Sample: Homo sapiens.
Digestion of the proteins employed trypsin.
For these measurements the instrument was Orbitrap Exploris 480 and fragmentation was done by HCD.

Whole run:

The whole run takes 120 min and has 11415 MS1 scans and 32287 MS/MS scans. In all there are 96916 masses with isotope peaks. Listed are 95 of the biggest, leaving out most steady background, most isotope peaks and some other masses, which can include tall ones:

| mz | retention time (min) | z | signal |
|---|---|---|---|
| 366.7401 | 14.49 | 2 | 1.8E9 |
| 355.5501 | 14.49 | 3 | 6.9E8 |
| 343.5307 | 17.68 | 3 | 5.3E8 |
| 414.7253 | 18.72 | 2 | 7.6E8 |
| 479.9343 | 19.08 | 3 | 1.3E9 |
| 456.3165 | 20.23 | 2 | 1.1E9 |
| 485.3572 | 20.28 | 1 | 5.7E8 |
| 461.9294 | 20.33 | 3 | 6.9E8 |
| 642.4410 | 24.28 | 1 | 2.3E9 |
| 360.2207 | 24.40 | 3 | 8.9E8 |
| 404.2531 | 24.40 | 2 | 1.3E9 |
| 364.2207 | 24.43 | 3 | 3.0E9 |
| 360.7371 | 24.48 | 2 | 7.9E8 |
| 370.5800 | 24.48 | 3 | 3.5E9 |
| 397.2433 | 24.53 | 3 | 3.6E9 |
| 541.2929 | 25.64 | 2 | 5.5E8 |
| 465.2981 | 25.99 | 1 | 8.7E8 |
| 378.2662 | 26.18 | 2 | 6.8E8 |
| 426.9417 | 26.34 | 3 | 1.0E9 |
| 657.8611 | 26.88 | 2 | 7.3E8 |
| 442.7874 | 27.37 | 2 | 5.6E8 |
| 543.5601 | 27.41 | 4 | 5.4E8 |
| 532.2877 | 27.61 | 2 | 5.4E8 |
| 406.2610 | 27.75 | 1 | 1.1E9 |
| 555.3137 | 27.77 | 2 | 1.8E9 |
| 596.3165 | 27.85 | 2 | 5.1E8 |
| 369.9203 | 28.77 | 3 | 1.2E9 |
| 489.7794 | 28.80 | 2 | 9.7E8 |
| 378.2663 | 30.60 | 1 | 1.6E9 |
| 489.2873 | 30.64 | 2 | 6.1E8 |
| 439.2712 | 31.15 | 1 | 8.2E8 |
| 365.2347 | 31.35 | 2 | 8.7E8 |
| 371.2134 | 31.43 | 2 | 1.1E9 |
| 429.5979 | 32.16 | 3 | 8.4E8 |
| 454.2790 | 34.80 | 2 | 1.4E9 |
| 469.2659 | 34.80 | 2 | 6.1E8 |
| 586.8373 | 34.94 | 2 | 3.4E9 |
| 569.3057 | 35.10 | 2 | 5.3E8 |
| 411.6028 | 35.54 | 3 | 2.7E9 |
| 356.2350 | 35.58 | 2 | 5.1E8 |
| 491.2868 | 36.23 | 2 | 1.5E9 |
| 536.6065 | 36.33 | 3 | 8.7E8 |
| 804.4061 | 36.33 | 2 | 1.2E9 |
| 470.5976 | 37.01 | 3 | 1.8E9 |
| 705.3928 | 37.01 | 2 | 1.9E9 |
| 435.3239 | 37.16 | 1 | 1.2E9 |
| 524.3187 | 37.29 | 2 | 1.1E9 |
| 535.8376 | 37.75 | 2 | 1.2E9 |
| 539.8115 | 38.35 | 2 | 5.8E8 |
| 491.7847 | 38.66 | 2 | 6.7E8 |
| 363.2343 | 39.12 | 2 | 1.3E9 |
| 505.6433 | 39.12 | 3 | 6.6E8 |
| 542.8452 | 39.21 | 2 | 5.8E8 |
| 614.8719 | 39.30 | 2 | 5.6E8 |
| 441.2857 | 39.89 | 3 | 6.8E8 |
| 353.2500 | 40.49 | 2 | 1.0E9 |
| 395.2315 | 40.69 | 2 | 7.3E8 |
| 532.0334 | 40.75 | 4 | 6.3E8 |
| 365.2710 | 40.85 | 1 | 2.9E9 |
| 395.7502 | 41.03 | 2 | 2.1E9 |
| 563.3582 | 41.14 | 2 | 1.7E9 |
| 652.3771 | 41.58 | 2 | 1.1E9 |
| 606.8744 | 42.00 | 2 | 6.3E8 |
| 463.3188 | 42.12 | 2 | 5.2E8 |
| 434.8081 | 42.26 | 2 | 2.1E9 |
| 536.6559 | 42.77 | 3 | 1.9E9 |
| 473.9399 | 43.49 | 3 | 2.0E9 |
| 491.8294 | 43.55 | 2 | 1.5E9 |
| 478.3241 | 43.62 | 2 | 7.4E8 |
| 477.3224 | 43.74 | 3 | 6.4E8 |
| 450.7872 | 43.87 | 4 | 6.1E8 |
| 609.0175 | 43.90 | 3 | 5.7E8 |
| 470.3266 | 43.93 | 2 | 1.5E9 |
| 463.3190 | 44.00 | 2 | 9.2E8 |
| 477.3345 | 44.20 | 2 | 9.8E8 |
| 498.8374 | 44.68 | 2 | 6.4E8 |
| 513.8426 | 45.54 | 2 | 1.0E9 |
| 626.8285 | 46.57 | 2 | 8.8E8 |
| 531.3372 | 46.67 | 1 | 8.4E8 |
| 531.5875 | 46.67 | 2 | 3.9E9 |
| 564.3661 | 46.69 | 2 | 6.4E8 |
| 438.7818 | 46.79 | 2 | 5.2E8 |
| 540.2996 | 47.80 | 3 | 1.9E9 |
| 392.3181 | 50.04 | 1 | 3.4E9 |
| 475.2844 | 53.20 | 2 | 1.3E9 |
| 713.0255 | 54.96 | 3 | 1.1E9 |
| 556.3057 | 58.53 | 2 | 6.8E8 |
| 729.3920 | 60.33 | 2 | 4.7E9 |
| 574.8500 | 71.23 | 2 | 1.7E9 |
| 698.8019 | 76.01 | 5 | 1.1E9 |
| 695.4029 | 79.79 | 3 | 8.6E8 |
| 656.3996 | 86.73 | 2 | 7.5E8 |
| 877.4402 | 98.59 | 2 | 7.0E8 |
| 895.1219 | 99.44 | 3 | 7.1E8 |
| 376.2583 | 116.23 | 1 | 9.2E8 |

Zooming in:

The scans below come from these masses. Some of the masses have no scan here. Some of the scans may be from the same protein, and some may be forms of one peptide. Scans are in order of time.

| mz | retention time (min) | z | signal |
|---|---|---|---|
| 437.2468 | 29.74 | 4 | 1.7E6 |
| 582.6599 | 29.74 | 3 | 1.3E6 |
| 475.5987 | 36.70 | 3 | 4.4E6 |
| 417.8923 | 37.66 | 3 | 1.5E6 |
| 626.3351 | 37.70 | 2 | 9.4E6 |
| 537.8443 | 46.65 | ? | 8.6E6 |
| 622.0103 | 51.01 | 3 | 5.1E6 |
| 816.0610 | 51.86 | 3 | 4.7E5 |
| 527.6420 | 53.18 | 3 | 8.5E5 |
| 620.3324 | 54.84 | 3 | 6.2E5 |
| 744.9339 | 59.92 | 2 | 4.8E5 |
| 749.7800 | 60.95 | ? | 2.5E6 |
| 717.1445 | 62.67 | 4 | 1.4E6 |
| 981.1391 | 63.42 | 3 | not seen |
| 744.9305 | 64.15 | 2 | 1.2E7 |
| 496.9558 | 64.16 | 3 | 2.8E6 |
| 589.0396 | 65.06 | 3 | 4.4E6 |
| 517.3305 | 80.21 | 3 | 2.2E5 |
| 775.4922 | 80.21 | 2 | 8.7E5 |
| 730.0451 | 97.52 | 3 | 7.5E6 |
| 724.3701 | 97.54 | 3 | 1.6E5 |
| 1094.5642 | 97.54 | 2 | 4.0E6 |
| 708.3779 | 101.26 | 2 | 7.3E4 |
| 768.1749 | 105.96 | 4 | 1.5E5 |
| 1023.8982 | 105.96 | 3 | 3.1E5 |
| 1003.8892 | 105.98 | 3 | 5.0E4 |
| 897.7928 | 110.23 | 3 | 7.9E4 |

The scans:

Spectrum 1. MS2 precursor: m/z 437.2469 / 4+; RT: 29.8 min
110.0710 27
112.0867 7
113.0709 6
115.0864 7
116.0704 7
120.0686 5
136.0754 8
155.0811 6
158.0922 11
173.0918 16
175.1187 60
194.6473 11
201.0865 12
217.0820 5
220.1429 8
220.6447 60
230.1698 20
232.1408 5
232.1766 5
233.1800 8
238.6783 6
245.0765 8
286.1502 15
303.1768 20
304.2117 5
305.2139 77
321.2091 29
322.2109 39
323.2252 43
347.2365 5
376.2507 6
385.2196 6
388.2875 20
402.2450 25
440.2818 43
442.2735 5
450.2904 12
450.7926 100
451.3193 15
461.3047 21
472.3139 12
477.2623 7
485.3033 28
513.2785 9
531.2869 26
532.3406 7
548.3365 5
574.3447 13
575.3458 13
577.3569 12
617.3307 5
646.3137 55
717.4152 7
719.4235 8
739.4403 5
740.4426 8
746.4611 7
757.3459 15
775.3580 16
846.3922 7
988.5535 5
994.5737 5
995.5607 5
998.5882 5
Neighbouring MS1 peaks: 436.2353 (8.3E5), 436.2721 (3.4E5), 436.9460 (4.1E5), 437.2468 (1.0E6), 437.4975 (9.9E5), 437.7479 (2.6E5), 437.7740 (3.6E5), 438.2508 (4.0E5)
Explained peaks: y1 (175.12) | y2 (303.18) | y3 (402.25) | y4 (531.29) | y5 (646.31) | y6 (775.36) | y7 (846.39) | b2 2+ (450.79) | y1-NH3 (158.09) | y2-NH3 (286.15) | y3-NH3 (385.22) | y4-H2O (513.28) | y6-H2O (757.35) | a1 (440.28) | imm R-NH3 (112.09) | imm Y (136.08) | tag ion (305.21)
Peptide call: [TMTpro]-YK[TMTpro]AEDEVQR (0.99)
From: Heat shock 70 kDa protein 1A (HSPA1A, P0DMV8) (or a close relative)

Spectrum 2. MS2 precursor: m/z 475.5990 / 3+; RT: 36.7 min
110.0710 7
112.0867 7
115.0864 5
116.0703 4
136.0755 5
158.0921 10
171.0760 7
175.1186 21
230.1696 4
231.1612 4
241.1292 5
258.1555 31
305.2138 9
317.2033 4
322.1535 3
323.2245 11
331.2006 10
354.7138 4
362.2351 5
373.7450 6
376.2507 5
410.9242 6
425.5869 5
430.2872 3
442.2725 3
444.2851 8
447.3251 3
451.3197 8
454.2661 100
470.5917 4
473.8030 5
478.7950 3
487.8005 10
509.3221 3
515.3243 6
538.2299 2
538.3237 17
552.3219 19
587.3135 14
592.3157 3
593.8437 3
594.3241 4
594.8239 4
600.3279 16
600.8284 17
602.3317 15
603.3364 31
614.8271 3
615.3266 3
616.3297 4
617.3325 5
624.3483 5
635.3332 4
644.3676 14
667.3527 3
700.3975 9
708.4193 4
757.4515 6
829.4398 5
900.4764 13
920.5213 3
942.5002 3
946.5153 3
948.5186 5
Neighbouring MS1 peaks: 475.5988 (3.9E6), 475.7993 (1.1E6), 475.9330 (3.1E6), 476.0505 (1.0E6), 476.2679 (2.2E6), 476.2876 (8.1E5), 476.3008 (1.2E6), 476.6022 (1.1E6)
Explained peaks: y1 (175.12) | y2 (322.15) | y4 (538.23) | b1 2+ (231.16) | b3 2+ (331.20) | b5 2+ (444.29) | b6 2+ (487.80) | b7 2+ (552.32) | y1-NH3 (158.09) | y2-CH4SO (258.16) | y5-CH4SO (587.31) | y6-CH4SO (700.40) | y7-CH4SO (829.44) | y8-CH4SO (900.48) | b2-NH3 (515.32) | b3-NH3 (644.37) | b4-NH3 (757.45) | b6-H2O 2+ (478.80) | b8-NH3 2+ (617.33) | prec-CH4SO 3+ (454.27) | imm R-NH3 (112.09) | tag ion (305.21)
Peptide call: [TMTpro]-RAEILSEM[Oxidation]R (0.99)
From: 2'-5'-oligoadenylate synthase 3 (OAS3, Q9Y6K5)

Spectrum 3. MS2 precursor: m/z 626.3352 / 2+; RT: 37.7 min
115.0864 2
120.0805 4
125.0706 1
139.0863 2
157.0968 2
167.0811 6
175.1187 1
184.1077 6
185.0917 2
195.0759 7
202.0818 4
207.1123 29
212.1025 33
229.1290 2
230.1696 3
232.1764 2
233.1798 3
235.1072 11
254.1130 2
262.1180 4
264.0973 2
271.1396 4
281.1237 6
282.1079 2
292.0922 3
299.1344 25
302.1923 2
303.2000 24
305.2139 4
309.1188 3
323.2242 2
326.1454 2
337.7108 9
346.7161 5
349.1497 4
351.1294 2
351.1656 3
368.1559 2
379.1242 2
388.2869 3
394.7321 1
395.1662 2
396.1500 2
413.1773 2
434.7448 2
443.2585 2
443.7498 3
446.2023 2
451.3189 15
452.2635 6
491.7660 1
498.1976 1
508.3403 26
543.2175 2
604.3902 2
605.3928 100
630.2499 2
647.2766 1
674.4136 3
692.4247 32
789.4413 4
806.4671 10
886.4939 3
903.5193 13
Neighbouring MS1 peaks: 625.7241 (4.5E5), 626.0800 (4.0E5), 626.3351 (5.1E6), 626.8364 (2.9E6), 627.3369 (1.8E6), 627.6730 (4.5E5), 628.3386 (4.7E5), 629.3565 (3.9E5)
Explained peaks: y1 (451.32) | y2 (508.34) | y3 (605.39) | y4 (692.42) | y4 2+ (346.72) | y5 (806.47) | y6 (903.52) | y6 2+ (452.26) | b2 (235.11) | b3 (349.15) | b4 (446.20) | b6 (647.28) | y4-H2O (674.41) | y4-H2O 2+ (337.71) | y5-NH3 (789.44) | y5-H2O 2+ (394.73) | y6-NH3 (886.49) | y6-H2O 2+ (443.26) | y6-NH3 2+ (443.75) | b5-NH3 (543.22) | b6-NH3 (630.25) | a2 (207.11) | internal-SP-CO (157.10) | internal-SP-H2O (167.08) | internal-NP-CO (184.11) | internal-SP (185.09) | internal-NS (202.08) | internal-NP (212.10) | internal-FN (262.12) | internal-PNS-H2O (281.12) | internal-PNS (299.13) | internal-NPN (326.15) | internal-NPNS (413.18) | imm F (120.08) | tag ion (305.21)
Peptide call: SFNPNSPGK[TMTpro] (0.99)
From: Serum paraoxonase/arylesterase 1 (PON1, P27169)

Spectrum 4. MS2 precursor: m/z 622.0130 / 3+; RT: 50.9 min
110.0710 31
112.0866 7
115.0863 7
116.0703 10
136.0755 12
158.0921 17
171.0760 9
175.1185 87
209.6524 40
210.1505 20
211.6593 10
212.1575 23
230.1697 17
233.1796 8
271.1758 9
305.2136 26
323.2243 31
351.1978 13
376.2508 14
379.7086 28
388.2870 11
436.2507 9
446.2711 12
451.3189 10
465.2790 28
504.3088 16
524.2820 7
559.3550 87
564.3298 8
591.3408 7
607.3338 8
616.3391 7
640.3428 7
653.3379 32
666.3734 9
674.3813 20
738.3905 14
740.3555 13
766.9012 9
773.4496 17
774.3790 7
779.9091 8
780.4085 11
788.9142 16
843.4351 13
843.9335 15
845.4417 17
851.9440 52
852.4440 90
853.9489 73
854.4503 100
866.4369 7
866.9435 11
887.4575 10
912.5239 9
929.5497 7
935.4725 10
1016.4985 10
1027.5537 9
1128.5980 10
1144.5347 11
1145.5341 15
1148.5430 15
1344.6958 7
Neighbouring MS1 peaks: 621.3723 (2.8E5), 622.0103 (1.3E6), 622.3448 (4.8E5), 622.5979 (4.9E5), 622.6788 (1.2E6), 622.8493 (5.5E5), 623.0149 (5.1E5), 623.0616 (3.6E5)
Explained peaks: y1 (175.12) | y4 (446.27) | y5 (559.36) | y6 (674.38) | y7 (773.45) | y8 (929.55) | y8 2+ (465.28) | b1 (376.25) | b2 (504.31) | b3 (591.34) | b6 (935.47) | b9 2+ (653.34) | b11 2+ (738.39) | b12 2+ (788.91) | y1-NH3 (158.09) | y2-NH3 (271.18) | y8-NH3 (912.52) | y9-NH3 (1027.55) | y10-NH3 (1128.60) | b12-H2O 2+ (779.91) | b12-NH3 2+ (780.41) | prec-NH3 3+ (616.34) | imm R-NH3 (112.09) | tag ion (305.21)
Peptide call: [TMTpro]-AQSQTDRVDLGTLR (0.99)
From: HLA class I histocompatibility antigen, A alpha chain (HLA-A, P04439)

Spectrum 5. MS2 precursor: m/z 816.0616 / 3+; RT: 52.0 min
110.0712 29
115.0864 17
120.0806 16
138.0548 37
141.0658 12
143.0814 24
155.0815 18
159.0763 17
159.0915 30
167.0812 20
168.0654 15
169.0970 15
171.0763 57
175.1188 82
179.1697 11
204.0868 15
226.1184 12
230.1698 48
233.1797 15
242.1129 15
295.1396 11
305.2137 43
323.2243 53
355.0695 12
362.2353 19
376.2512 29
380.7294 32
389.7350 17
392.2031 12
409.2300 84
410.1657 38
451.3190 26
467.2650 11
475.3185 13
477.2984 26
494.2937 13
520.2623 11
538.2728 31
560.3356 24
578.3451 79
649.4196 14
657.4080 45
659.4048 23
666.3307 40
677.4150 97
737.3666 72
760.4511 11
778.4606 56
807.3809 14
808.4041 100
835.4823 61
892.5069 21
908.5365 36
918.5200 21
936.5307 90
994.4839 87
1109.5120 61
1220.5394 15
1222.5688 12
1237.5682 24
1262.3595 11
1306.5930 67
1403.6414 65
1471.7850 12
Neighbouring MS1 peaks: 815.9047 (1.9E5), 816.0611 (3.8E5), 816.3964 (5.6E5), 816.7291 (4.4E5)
Explained peaks: y1 (175.12) | y3 (409.23) | y4 (538.27) | y5 (666.33) | y6 (737.37) | y7 (808.40) | y8 (994.48) | b1 (376.25) | b2 (477.30) | b3 (578.35) | b4 (677.42) | b5 (778.46) | b6 (835.48) | b7 (936.53) | y3-NH3 (392.20) | y4-H2O (520.26) | b3-H2O (560.34) | b4-H2O (659.40) | b5-H2O (760.45) | b7-H2O (918.52) | a4 (649.42) | a7 (908.54) | internal-AA-CO (115.09) | internal-TG-H2O (141.07) | internal-AA (143.08) | internal-TG (159.08) | imm H (110.07) | imm W (159.09) | tag ion (305.21)
Peptide call: [TMTpro]-ATTVTGTPC[Carbamidomethyl]Q[Deamidated]EWAAQEPHR at M+1 (0.80); [TMTpro]-ATTVTGTPC[Carbamidomethyl]QEWAAQEPHR at M+2 (0.10)
From: Apolipoprotein(a) (LPA, P08519)

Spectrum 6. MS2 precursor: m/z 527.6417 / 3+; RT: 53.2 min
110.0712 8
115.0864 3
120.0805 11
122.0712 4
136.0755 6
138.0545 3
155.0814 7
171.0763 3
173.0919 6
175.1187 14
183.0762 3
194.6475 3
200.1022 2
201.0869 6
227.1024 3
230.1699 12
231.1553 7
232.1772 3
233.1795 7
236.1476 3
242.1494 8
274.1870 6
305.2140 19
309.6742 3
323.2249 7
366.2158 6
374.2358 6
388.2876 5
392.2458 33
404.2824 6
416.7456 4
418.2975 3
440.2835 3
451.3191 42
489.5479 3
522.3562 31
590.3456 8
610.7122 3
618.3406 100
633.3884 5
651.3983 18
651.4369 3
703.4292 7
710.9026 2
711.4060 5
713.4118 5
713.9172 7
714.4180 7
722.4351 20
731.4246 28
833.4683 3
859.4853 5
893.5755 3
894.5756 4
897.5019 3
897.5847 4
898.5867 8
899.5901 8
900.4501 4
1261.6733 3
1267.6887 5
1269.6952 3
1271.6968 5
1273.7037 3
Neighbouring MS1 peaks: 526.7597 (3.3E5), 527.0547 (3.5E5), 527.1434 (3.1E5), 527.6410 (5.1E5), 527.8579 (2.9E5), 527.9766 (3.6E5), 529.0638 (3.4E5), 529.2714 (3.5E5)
Explained peaks: y1 (451.32) | y2 (522.36) | y3 (651.40) | y4 (722.44) | b1 (392.25) | b3 (618.34) | b4 (731.42) | b5 (859.49) | y3-H2O (633.39) | y5-NH3 (833.47) | y5-H2O 2+ (416.75) | b4-H2O (713.41) | a3 (590.35) | a4 (703.43) | internal-AE-CO (173.09) | internal-AE-H2O (183.08) | internal-QA (200.10) | internal-AE (201.09) | internal-PE (227.10) | internal-LQ (242.15) | tag ion (305.21)
Peptide call: [TMTpro]-SPELQAEAK[TMTpro] (0.99)
From: Apolipoprotein A-II (APOA2, P02652)

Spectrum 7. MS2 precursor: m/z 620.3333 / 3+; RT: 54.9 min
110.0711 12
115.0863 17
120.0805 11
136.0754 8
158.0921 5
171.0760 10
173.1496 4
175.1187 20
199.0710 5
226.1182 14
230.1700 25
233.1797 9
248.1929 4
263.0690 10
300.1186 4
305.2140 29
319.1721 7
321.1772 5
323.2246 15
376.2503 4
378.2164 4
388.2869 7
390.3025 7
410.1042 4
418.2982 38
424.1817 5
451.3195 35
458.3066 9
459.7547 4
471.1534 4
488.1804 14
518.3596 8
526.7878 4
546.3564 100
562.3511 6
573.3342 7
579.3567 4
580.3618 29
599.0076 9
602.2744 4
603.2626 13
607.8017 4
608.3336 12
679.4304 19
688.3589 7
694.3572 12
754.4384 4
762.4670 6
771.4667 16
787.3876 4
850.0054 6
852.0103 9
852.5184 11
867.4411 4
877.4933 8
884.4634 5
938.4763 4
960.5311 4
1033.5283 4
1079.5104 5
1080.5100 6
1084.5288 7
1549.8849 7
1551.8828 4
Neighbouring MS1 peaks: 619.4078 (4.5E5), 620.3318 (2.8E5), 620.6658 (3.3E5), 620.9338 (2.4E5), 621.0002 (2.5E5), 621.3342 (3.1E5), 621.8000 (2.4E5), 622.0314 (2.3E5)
Explained peaks: y1 (451.32) | y2 (580.36) | y3 (679.43) | b1 (418.30) | b2 (546.36) | b4 (771.47) | b6 (1033.53) | y2-H2O (562.35) | y4-CH4SO (762.47) | y5-CH4SO (877.49) | b4-NH3 (754.44) | a1 (390.30) | a2 (518.36) | internal-M[Oxidation]DM[Oxidation] (410.10) | internal-PQM[Oxidation]D (488.18) | tag ion (305.21)
Peptide call: [TMTpro]-IQPQM[Oxidation]DM[Oxidation]VEK[TMTpro] (0.95)
From: Ketosamine-3-kinase (FN3KRP, Q9HA64)

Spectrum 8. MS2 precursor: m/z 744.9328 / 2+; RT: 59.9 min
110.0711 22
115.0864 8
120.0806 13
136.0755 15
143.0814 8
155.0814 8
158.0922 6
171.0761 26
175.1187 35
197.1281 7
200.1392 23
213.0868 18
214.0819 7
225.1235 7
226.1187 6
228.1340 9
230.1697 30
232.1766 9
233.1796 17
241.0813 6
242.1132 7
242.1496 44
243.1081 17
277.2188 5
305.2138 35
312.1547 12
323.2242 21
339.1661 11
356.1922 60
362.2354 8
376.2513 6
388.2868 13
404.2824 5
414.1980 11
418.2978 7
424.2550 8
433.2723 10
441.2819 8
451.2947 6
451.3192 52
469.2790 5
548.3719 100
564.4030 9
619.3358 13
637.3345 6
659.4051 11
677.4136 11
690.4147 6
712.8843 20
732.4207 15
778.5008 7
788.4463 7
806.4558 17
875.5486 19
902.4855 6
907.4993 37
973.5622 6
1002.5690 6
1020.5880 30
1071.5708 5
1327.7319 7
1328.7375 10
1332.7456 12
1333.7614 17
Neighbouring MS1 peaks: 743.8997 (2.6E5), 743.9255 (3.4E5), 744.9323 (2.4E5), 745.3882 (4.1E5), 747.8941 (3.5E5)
Explained peaks: y1 (451.32) | y2 (548.37) | y3 (677.41) | y4 (806.46) | y5 (907.50) | y6 (1020.59) | b2 (242.15) | b3 (356.19) | b4 (469.28) | y3-H2O (659.41) | y4-H2O (788.45) | y6-H2O (1002.57) | b2-NH3 (225.12) | b3-NH3 (339.17) | a4 (441.28) | tag ion (305.21)
Peptide call: IQNILTEEPK[TMTpro] (0.99)
From: Serum paraoxonase/arylesterase 1 (PON1, P27169)

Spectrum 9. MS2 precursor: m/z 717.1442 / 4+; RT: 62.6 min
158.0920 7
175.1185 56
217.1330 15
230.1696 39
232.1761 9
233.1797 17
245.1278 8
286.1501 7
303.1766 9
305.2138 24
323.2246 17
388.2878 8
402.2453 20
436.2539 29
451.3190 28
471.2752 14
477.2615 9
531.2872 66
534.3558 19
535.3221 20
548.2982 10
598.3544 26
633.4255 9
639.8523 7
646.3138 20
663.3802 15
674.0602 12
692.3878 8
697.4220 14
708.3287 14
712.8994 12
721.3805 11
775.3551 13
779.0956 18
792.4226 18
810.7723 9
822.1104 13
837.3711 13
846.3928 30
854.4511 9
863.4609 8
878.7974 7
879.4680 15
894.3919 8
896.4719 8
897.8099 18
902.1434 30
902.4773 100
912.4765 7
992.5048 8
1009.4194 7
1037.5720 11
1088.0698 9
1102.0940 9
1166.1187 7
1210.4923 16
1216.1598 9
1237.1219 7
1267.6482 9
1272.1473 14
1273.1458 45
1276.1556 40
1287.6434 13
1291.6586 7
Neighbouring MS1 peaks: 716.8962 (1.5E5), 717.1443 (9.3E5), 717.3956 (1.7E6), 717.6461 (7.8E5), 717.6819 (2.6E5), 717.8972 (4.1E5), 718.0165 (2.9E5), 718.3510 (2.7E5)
Relative to scan 1, the neutral mass is about 1119.59 Da heavier. Recurring here: that scan's y1, y2, y3, y4, y5, y6 and y7.
Explained peaks: y1 (175.12) | y2 (303.18) | y3 (402.25) | y4 (531.29) | y5 (646.31) | y6 (775.36) | y7 (846.39) | y8 2+ (639.85) | y9 2+ (721.38) | y12 2+ (1037.57) | y13 2+ (1102.09) | y14 2+ (1166.12) | y15 3+ (810.77) | b1 (436.25) | b2 (535.32) | b3 (663.38) | b4 (792.42) | b5 (863.46) | b6 (992.50) | b7 2+ (712.90) | b9 3+ (674.06) | b12 3+ (779.10) | b13 3+ (822.11) | b15 3+ (897.81) | y1-NH3 (158.09) | y2-NH3 (286.15) | tag ion (305.21)
Peptide call: [TMTpro]-MVQEAEK[TMTpro]YK[TMTpro]AEDEVQR (0.99)
From: Heat shock 70 kDa protein 1A (HSPA1A, P0DMV8)

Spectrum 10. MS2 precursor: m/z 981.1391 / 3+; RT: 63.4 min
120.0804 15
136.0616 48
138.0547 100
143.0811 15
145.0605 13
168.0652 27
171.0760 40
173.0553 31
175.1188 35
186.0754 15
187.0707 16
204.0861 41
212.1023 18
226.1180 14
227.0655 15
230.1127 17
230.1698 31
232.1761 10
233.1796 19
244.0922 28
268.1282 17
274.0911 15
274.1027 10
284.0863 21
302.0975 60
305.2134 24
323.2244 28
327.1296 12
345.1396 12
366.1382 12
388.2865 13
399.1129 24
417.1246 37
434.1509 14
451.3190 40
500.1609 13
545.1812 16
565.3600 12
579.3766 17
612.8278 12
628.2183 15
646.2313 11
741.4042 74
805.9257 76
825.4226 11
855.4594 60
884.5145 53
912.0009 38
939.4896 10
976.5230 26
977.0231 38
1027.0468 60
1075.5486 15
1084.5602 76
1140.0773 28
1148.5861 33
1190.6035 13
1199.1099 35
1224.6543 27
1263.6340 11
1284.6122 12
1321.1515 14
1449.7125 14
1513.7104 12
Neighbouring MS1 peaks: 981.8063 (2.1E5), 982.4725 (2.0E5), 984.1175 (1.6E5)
Explained peaks: y1 (451.32) | y2 (579.38) | y5 (884.51) | y9 (1224.65) | y9 2+ (612.83) | y11 2+ (741.40) | y12 2+ (805.93) | y13 2+ (855.46) | y14 2+ (912.00) | y15 2+ (976.52) | y16 2+ (1027.05) | y17 2+ (1084.56) | y18 2+ (1148.59) | y19 2+ (1199.11) | b2 (173.06) | b3 (302.10) | b4 (417.12) | b5 (545.18) | b6 (646.23) | y17-H2O 2+ (1075.55) | y18-NH3 2+ (1140.08) | y19-NH3 2+ (1190.60) | b3-H2O (284.09) | b4-H2O (399.11) | b6-H2O (628.22) | a2 (145.06) | a3 (274.10) | internal-GE (187.07) | internal-QT-H2O (212.10) | internal-PAG (226.12) | internal-QT (230.11) | internal-DQ (244.09) | internal-DQT-H2O (327.13) | internal-DQT (345.14) | imm F (120.08) | tag ion (305.21) | y15 2+ isotope (977.02)
Peptide call: DGEDQTQDTELVETRPAGDGTFQK[TMTpro] (0.99)
From: HLA class I histocompatibility antigen, A alpha chain (HLA-A, P04439) (or a close relative)

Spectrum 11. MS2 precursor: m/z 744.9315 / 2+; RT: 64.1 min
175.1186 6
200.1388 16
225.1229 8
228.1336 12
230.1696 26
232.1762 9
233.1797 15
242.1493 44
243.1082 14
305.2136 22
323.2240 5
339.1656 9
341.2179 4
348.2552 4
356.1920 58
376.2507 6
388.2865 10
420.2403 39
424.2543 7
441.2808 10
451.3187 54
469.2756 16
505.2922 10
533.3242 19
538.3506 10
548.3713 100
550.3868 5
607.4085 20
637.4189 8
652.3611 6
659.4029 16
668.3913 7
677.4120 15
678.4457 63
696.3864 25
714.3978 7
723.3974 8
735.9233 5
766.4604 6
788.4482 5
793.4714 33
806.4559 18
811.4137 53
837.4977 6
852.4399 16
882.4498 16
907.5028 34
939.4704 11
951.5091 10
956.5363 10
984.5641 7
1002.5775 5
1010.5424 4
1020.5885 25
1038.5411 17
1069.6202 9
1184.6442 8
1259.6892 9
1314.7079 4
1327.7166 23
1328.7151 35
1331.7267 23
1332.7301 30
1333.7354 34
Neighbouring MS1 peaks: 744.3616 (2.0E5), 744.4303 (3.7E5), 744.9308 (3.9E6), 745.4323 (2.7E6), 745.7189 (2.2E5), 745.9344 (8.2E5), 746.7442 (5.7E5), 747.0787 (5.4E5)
The same precursor as scan 8, but 4 min later. Shared peaks include scan 8's b3, b4, y1, y2, y3, y4, y5 and y6.
Explained peaks: y1 (451.32) | y2 (548.37) | y3 (677.41) | y4 (806.46) | y5 (907.50) | y6 (1020.59) | b2 (242.15) | b3 (356.19) | b4 (469.28) | b9 (1038.54) | y3-H2O (659.40) | y4-H2O (788.45) | y6-H2O (1002.58) | b2-NH3 (225.12) | b3-NH3 (339.17) | a4 (441.28) | a9 (1010.54) | prec-H2O 2+ (735.92) | internal-NIL (341.22) | tag ion (305.21)
Peptide call: IQNILTEEPK[TMTpro] (0.99)
From: Serum paraoxonase/arylesterase 1 (PON1, P27169)
Apparently also in the isolation window: [TMTpro]-DLYDAGVK[TMTpro] (2+), giving b2 (533.32) | y2 (550.39) | y3 (607.41) | y4 (678.45) | b3 (696.39) | y5 (793.47) | b4 (811.41) | b5 (882.45) | b6 (939.47) | y6 (956.54) | y7 (1069.62)

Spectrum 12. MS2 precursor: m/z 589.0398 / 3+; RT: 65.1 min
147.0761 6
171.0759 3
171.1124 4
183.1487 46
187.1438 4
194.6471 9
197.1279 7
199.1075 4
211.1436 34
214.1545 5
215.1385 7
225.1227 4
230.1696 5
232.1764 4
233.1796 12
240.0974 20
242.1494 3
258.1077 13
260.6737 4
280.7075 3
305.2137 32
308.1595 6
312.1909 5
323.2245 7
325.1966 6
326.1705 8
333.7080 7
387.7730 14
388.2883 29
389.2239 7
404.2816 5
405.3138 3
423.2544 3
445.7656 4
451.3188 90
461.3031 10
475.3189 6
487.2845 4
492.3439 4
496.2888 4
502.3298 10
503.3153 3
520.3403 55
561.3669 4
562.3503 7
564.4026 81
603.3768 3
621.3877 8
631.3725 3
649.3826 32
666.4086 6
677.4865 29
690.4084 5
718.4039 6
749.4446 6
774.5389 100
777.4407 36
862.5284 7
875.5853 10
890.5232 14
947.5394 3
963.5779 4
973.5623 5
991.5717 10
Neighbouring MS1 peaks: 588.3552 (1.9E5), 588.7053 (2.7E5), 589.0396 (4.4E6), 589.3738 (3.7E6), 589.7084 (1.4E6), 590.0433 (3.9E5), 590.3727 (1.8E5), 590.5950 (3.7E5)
Explained peaks: y1 (451.32) | y2 (564.40) | y3 (677.49) | y4 (774.54) | y4 2+ (387.77) | y5 (875.59) | b2 (520.34) | b2 2+ (260.67) | b3 (649.38) | b3 2+ (325.20) | b4 (777.44) | b4 2+ (389.22) | b5 (890.52) | b5 2+ (445.77) | b6 (991.57) | b6 2+ (496.29) | b2-H2O (502.33) | b2-NH3 (503.32) | b3-H2O (631.37) | b6-H2O (973.56) | b6-H2O 2+ (487.28) | a2 (492.34) | a3 (621.39) | a4 (749.44) | a5 (862.53) | a6 (963.58) | internal-TP-CO (171.11) | internal-PL-CO (183.15) | internal-LT-CO (187.14) | internal-LT-H2O (197.13) | internal-TP (199.11) | internal-PL (211.14) | internal-QL-CO (214.15) | internal-LT (215.14) | internal-EQ-H2O (240.10) | internal-QL (242.15) | internal-EQ (258.11) | internal-LTP (312.19) | internal-K[TMTpro]E (562.35) | internal-K[TMTpro]EQ (690.41) | tag ion (305.21)
Peptide call: SK[TMTpro]EQLTPLIK[TMTpro] (0.99)
From: Apolipoprotein A-II (APOA2, P02652)

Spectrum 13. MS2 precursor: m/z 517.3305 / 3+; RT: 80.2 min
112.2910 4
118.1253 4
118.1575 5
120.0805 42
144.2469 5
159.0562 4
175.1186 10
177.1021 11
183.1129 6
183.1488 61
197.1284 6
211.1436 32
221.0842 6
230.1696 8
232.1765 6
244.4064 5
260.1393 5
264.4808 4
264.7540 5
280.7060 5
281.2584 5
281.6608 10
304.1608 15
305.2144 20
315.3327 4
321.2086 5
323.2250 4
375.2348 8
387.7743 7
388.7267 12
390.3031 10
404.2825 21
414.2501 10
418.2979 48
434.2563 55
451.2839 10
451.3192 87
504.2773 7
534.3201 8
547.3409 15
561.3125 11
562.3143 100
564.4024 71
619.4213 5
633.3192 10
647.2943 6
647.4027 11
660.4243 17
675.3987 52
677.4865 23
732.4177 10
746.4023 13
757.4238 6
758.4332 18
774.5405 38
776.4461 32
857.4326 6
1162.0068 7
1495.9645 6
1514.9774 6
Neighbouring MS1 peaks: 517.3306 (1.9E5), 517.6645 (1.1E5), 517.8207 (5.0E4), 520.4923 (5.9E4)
Compared with scan 12, this peptide measures about 215.13 Da lighter. Recurring here: scan 12's y1, y2, y3, y4 and y4 2+. Moved by the same mass: scan 12's b3 to 434.26 (b1 here), b4 to 562.31 (b2 here), b5 to 675.40 (b3 here), b6 to 776.45 (b4 here).
Explained peaks: y1 (451.32) | y2 (564.40) | y3 (677.49) | y4 (774.54) | y4 2+ (387.77) | b1 (434.26) | b2 (562.31) | b3 (675.40) | b4 (776.45) | b4-H2O (758.43) | a2 (534.32) | a3 (647.40) | internal-PL-CO (183.15) | internal-PL (211.14) | tag ion (305.21)
Peptide call: [TMTpro]-EQLTPLIK[TMTpro] (0.99)
From: Apolipoprotein A-II (APOA2, P02652)

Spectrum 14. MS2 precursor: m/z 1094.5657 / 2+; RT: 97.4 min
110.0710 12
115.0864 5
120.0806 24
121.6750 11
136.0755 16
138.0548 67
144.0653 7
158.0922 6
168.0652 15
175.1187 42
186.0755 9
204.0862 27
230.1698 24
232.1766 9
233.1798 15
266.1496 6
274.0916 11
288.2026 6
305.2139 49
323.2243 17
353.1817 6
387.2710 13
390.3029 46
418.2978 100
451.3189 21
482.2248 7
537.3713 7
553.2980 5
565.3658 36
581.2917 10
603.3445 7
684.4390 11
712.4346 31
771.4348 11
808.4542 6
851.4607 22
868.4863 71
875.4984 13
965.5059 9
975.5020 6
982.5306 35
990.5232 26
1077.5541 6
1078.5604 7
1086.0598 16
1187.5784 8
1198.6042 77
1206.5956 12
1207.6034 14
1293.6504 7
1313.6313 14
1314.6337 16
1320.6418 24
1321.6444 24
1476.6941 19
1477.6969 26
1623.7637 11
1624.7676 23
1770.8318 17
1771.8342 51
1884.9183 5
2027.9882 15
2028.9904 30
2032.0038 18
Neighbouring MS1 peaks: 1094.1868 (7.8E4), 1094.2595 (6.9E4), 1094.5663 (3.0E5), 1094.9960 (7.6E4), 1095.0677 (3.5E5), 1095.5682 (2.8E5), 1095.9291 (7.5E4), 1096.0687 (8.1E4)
Explained peaks: y1 (175.12) | y2 (288.20) | y3 (387.27) | y5 (603.34) | y7 (771.43) | y8 (868.49) | y9 (982.53) | y11 (1198.60) | y12 (1313.63) | y13 (1476.69) | y14 (1623.76) | y15 (1770.83) | b1 (418.30) | b2 (565.37) | b3 (712.43) | b4 (875.50) | b5 (990.52) | b6 (1077.55) | b7 (1206.60) | b8 (1320.64) | y1-NH3 (158.09) | y8-NH3 (851.46) | y9-NH3 (965.51) | a1 (390.30) | a2 (537.37) | a3 (684.44) | prec-NH3 2+ (1086.06) | internal-PPA (266.15) | internal-PPAS (353.18) | internal-PPASE (482.22) | internal-PPASEV (581.29) | imm F (120.08) | imm Y (136.08) | tag ion (305.21) | b6 isotope (1078.56) | b7 isotope (1207.60) | y12 isotope (1314.63) | b8 isotope (1321.64) | y13 isotope (1477.70)
Peptide call: [TMTpro]-IFFYDSENPPASEVLR (0.99)
From: Serum paraoxonase/arylesterase 1 (PON1, P27169)

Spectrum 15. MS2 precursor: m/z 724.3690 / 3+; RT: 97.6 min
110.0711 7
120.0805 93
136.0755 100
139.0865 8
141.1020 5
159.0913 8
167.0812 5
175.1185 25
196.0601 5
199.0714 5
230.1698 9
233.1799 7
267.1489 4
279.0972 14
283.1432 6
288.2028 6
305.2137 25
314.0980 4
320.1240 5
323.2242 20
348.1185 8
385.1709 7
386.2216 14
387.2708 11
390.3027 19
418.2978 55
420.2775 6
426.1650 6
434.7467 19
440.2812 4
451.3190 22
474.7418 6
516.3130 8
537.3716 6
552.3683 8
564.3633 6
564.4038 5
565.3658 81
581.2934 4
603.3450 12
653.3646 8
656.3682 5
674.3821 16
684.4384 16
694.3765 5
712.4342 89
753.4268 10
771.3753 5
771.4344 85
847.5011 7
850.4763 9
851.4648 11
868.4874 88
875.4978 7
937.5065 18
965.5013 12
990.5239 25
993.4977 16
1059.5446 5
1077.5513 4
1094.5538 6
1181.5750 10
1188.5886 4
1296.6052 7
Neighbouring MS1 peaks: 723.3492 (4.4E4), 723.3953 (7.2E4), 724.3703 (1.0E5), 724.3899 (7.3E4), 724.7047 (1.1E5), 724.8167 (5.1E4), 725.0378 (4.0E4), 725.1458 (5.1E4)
Compared with scan 14, this peptide measures about 17.03 Da lighter. The peaks in common include scan 14's b5, b6, y1, y2, y3, y5, y7 and y8. Shifted by that mass: scan 14's y9 to 965.50, y11 to 1181.58, y12 to 1296.61.
Explained peaks: y1 (175.12) | y2 (288.20) | y3 (387.27) | y4 (516.31) | y5 (603.35) | y6 (674.38) | y7 (771.43) | y7 2+ (386.22) | y8 (868.49) | y8 2+ (434.75) | y9 (965.50) | y10 (1094.55) | y11 (1181.58) | y12 (1296.61) | b1 (418.30) | b2 (565.37) | b3 (712.43) | b4 (875.50) | b5 (990.52) | b6 (1077.55) | y6-H2O (656.37) | y7-H2O (753.43) | y8-H2O (850.48) | y8-NH3 (851.46) | y9-NH3 2+ (474.74) | b6-H2O (1059.54) | b7-H2O (1188.59) | a1 (390.30) | a2 (537.37) | a3 (684.44) | a4 (847.50) | internal-YD (279.10) | internal-SEN[Ammonia-loss] (314.10) | internal-PASE (385.17) | internal-FYD (426.17) | internal-PPASEV (581.29) | imm F (120.08) | imm Y (136.08) | tag ion (305.21)
Peptide call: [TMTpro]-IFFYDSEN[Ammonia-loss]PPASEVLR (0.75)
From: Serum paraoxonase/arylesterase 1 (PON1, P27169), if the peptide is right

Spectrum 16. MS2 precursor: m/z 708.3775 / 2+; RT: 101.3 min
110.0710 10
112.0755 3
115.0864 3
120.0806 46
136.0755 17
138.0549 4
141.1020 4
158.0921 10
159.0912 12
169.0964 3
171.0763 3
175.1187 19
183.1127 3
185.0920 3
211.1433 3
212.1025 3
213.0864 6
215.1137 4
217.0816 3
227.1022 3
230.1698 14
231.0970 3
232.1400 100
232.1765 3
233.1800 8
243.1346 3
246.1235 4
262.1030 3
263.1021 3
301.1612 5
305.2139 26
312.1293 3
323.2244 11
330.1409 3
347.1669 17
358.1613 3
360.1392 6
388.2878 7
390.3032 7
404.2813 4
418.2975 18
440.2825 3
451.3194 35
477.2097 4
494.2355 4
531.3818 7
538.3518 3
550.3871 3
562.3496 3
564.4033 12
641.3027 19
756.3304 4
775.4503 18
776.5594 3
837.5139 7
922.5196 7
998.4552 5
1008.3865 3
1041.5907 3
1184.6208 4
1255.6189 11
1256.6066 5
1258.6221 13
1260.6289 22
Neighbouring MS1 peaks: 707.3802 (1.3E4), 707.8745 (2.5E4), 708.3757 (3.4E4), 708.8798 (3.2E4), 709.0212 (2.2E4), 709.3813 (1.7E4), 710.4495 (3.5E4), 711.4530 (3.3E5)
Explained peaks: y1 (175.12) | y2 (232.14) | y3 (347.17) | y4 (494.24) | y5 (641.30) | y6 (756.33) | y8 (998.46) | b1 (418.30) | b2 (531.38) | b4 (775.45) | b5 (922.52) | b7 (1184.62) | y1-NH3 (158.09) | y2-NH3 (215.11) | y3-NH3 (330.14) | y4-NH3 (477.21) | a1 (390.30) | internal-LQ[Deamidated] (243.13) | internal-DF (263.10) | internal-LQ[Deamidated]D (358.16) | imm F (120.08) | tag ion (305.21)
Peptide call: [TMTpro]-LLQ[Deamidated]DFFN[Deamidated]GR (0.99)
From: Heat shock 70 kDa protein 1A (HSPA1A, P0DMV8)

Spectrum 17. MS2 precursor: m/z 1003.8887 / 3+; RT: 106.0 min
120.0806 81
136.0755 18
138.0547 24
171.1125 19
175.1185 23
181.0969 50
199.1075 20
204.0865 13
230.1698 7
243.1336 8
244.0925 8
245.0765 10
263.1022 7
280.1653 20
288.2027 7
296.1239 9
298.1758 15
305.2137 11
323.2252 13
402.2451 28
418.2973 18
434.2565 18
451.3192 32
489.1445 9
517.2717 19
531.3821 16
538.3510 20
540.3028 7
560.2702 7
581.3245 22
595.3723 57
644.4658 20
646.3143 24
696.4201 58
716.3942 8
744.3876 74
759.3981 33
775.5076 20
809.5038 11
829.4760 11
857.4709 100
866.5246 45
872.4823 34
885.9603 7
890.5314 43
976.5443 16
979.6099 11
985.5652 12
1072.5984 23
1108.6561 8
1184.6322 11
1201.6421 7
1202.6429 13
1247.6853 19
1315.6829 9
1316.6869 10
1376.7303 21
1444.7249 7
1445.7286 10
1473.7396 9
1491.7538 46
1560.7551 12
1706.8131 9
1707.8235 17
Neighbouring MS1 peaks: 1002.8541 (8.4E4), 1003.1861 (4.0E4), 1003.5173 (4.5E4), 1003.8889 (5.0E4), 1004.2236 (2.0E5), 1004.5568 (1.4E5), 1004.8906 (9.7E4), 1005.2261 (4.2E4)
Explained peaks: y1 (451.32) | y2 (538.35) | y3 (595.37) | y4 (696.42) | y5 (809.50) | y6 (866.52) | y7 (979.61) | y8 (1108.66) | b1 (418.30) | b2 (531.38) | b3 (644.47) | b4 (775.51) | b5 (890.53) | b8 (1247.69) | b9 (1376.73) | b10 (1491.75) | b10-H2O (1473.74) | internal-PTV-H2O (280.17) | internal-PTV (298.18) | internal-N[Deamidated]EED (489.14) | internal-PTVLE (540.30) | tag ion (305.21)
Peptide call: [TMTpro]-ILLMDLN[Deamidated]EEDPTVLELGITGSK[TMTpro] (0.95)
From: Serum paraoxonase/arylesterase 1 (PON1, P27169)

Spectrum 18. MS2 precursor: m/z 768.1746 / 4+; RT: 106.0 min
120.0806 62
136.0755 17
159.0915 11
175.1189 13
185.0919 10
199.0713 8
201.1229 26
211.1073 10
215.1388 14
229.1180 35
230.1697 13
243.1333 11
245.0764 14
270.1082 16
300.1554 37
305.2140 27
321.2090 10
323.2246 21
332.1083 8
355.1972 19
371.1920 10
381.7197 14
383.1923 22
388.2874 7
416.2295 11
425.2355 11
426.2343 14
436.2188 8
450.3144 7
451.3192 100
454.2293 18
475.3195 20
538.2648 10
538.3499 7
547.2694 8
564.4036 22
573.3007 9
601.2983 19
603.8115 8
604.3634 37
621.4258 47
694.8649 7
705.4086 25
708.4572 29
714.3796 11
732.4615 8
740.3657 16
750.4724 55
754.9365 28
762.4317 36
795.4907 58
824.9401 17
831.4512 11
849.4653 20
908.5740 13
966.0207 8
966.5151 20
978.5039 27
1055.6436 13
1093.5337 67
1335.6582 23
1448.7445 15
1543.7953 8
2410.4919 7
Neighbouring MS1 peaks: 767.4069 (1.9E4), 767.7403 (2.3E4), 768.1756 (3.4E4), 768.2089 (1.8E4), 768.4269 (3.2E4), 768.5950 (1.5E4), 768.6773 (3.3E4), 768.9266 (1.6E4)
Explained peaks: y1 (451.32) | y2 (564.40) | y3 (621.43) | y4 (708.46) | y5 (795.49) | y6 (908.57) | y7 (1055.64) | y12 2+ (754.94) | b2 (475.32) | b3 (604.36) | b4 (705.41) | b5 (762.43) | b6 (849.47) | b7 (978.50) | b8 (1093.53) | b10 (1335.66) | b11 (1448.74) | b6-H2O (831.45) | internal-IS (201.12) | internal-IE-CO (215.14) | internal-DL (229.12) | internal-IE (243.13) | internal-ED (245.08) | internal-PN[Deamidated]G (270.11) | internal-SED (332.11) | internal-LPN[Deamidated]G (383.19) | internal-PN[Deamidated]GLA (454.23) | internal-PN[Deamidated]GLAF (601.30) | imm F (120.08) | tag ion (305.21)
Peptide call: [TMTpro]-GIETGSEDLEILPN[Deamidated]GLAFISSGLK[TMTpro] (0.90)
From: Serum paraoxonase/arylesterase 1 (PON1, P27169)

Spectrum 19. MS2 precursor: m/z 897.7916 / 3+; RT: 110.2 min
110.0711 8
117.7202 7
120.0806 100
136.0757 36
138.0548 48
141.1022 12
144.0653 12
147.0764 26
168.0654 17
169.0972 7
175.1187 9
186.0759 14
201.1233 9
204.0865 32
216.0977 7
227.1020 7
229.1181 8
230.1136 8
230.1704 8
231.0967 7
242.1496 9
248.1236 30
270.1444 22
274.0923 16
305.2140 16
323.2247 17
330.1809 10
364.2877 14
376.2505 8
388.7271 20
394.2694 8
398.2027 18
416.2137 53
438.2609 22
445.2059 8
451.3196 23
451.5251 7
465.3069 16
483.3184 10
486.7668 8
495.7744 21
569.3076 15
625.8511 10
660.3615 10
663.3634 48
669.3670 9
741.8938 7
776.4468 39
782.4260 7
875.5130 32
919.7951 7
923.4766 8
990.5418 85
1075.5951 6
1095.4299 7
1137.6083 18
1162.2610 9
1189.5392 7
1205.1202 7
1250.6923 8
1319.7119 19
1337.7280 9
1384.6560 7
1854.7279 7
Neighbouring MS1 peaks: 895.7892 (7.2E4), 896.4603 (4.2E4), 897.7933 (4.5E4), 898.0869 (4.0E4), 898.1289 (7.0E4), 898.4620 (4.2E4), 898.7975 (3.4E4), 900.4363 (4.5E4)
Explained peaks: y1 (147.08) | y2 (248.12) | y4 (416.21) | b1 (376.25) | b4 (663.36) | b5 (776.45) | b6 (875.51) | b7 (990.54) | b8 (1137.61) | b9 (1250.69) | b10 (1337.73) | y2-H2O (230.11) | y2-NH3 (231.10) | y4-H2O (398.20) | b10-H2O (1319.71) | internal-PA-CO (141.10) | internal-PA (169.10) | internal-LS (201.12) | internal-Q[Deamidated]P (227.10) | internal-VE (229.12) | internal-PAT (270.14) | imm F (120.08) | imm Y (136.08) | tag ion (305.21)
Peptide call: [TMTpro]-AGTELVN[Deamidated]FLSYFVELGTQ[Deamidated]PATQ (0.90); [TMTpro]-AGTELVN[Deamidated]FLSYFVELGTQPATQ at M+1 (0.05)
From: Apolipoprotein A-II (APOA2, P02652)

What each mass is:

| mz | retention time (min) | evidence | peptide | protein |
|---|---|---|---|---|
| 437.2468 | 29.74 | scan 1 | [TMTpro]-YK[TMTpro]AEDEVQR | HSPA1A (or a close relative) |
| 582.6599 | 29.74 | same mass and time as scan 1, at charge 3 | [TMTpro]-YK[TMTpro]AEDEVQR | HSPA1A (or a close relative) |
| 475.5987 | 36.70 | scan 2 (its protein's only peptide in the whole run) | [TMTpro]-RAEILSEM[Oxidation]R | OAS3 (rests on one peptide) |
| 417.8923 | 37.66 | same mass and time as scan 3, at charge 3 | SFNPNSPGK[TMTpro] | PON1 |
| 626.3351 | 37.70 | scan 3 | SFNPNSPGK[TMTpro] | PON1 |
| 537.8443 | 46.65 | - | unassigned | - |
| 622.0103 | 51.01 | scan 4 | [TMTpro]-AQSQTDRVDLGTLR | HLA-A |
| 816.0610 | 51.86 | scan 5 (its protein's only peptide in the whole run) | [TMTpro]-ATTVTGTPC[Carbamidomethyl]Q[Deamidated]EWAAQEPHR at M+1 (uncertain) | LPA (rests on one peptide) |
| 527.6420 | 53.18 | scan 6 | [TMTpro]-SPELQAEAK[TMTpro] | APOA2 |
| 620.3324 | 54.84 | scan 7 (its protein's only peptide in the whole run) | [TMTpro]-IQPQM[Oxidation]DM[Oxidation]VEK[TMTpro] | FN3KRP (rests on one peptide) |
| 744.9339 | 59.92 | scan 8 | IQNILTEEPK[TMTpro] | PON1 |
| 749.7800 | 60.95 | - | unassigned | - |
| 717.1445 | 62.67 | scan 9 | [TMTpro]-MVQEAEK[TMTpro]YK[TMTpro]AEDEVQR | HSPA1A |
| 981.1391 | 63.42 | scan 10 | DGEDQTQDTELVETRPAGDGTFQK[TMTpro] | HLA-A (or a close relative) |
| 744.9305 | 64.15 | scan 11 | IQNILTEEPK[TMTpro] | PON1 |
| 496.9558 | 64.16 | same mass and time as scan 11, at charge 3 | IQNILTEEPK[TMTpro] | PON1 |
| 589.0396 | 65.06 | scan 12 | SK[TMTpro]EQLTPLIK[TMTpro] | APOA2 |
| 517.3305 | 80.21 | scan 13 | [TMTpro]-EQLTPLIK[TMTpro] | APOA2 |
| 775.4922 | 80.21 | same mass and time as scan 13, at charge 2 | [TMTpro]-EQLTPLIK[TMTpro] | APOA2 |
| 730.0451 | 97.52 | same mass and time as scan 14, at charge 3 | [TMTpro]-IFFYDSENPPASEVLR | PON1 |
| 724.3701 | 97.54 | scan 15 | [TMTpro]-IFFYDSEN[Ammonia-loss]PPASEVLR (uncertain) | PON1, if the peptide is right |
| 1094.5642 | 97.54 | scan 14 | [TMTpro]-IFFYDSENPPASEVLR | PON1 |
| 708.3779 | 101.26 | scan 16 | [TMTpro]-LLQ[Deamidated]DFFN[Deamidated]GR | HSPA1A |
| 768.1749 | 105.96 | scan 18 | [TMTpro]-GIETGSEDLEILPN[Deamidated]GLAFISSGLK[TMTpro] | PON1 |
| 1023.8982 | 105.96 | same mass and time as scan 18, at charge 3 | [TMTpro]-GIETGSEDLEILPN[Deamidated]GLAFISSGLK[TMTpro] | PON1 |
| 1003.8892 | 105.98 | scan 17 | [TMTpro]-ILLMDLN[Deamidated]EEDPTVLELGITGSK[TMTpro] | PON1 |
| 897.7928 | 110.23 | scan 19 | [TMTpro]-AGTELVN[Deamidated]FLSYFVELGTQ[Deamidated]PATQ | APOA2 |

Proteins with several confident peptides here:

- Scans 1, 9 and 16: 3 peptides of Heat shock 70 kDa protein 1A (HSPA1A, P0DMV8). These scans cover residues 349-357 and 518-533 of its 641 residues. 1 of the peptides could also come from a close relative.
- Scans 3, 8, 11, 14, 17 and 18: 5 peptides of Serum paraoxonase/arylesterase 1 (PON1, P27169). These scans cover residues 47-70, 76-106 and 291-316 of its 355 residues. Scan 15 may belong here too.
- Scans 4 and 10: 2 peptides of HLA class I histocompatibility antigen, A alpha chain (HLA-A, P04439). These scans cover residues 93-106 and 244-267 of its 365 residues. 1 of the peptides could also come from a close relative.
- Scans 6, 12, 13 and 19: 4 peptides of Apolipoprotein A-II (APOA2, P02652). These scans cover residues 54-62, 68-77 and 79-100 of its 100 residues.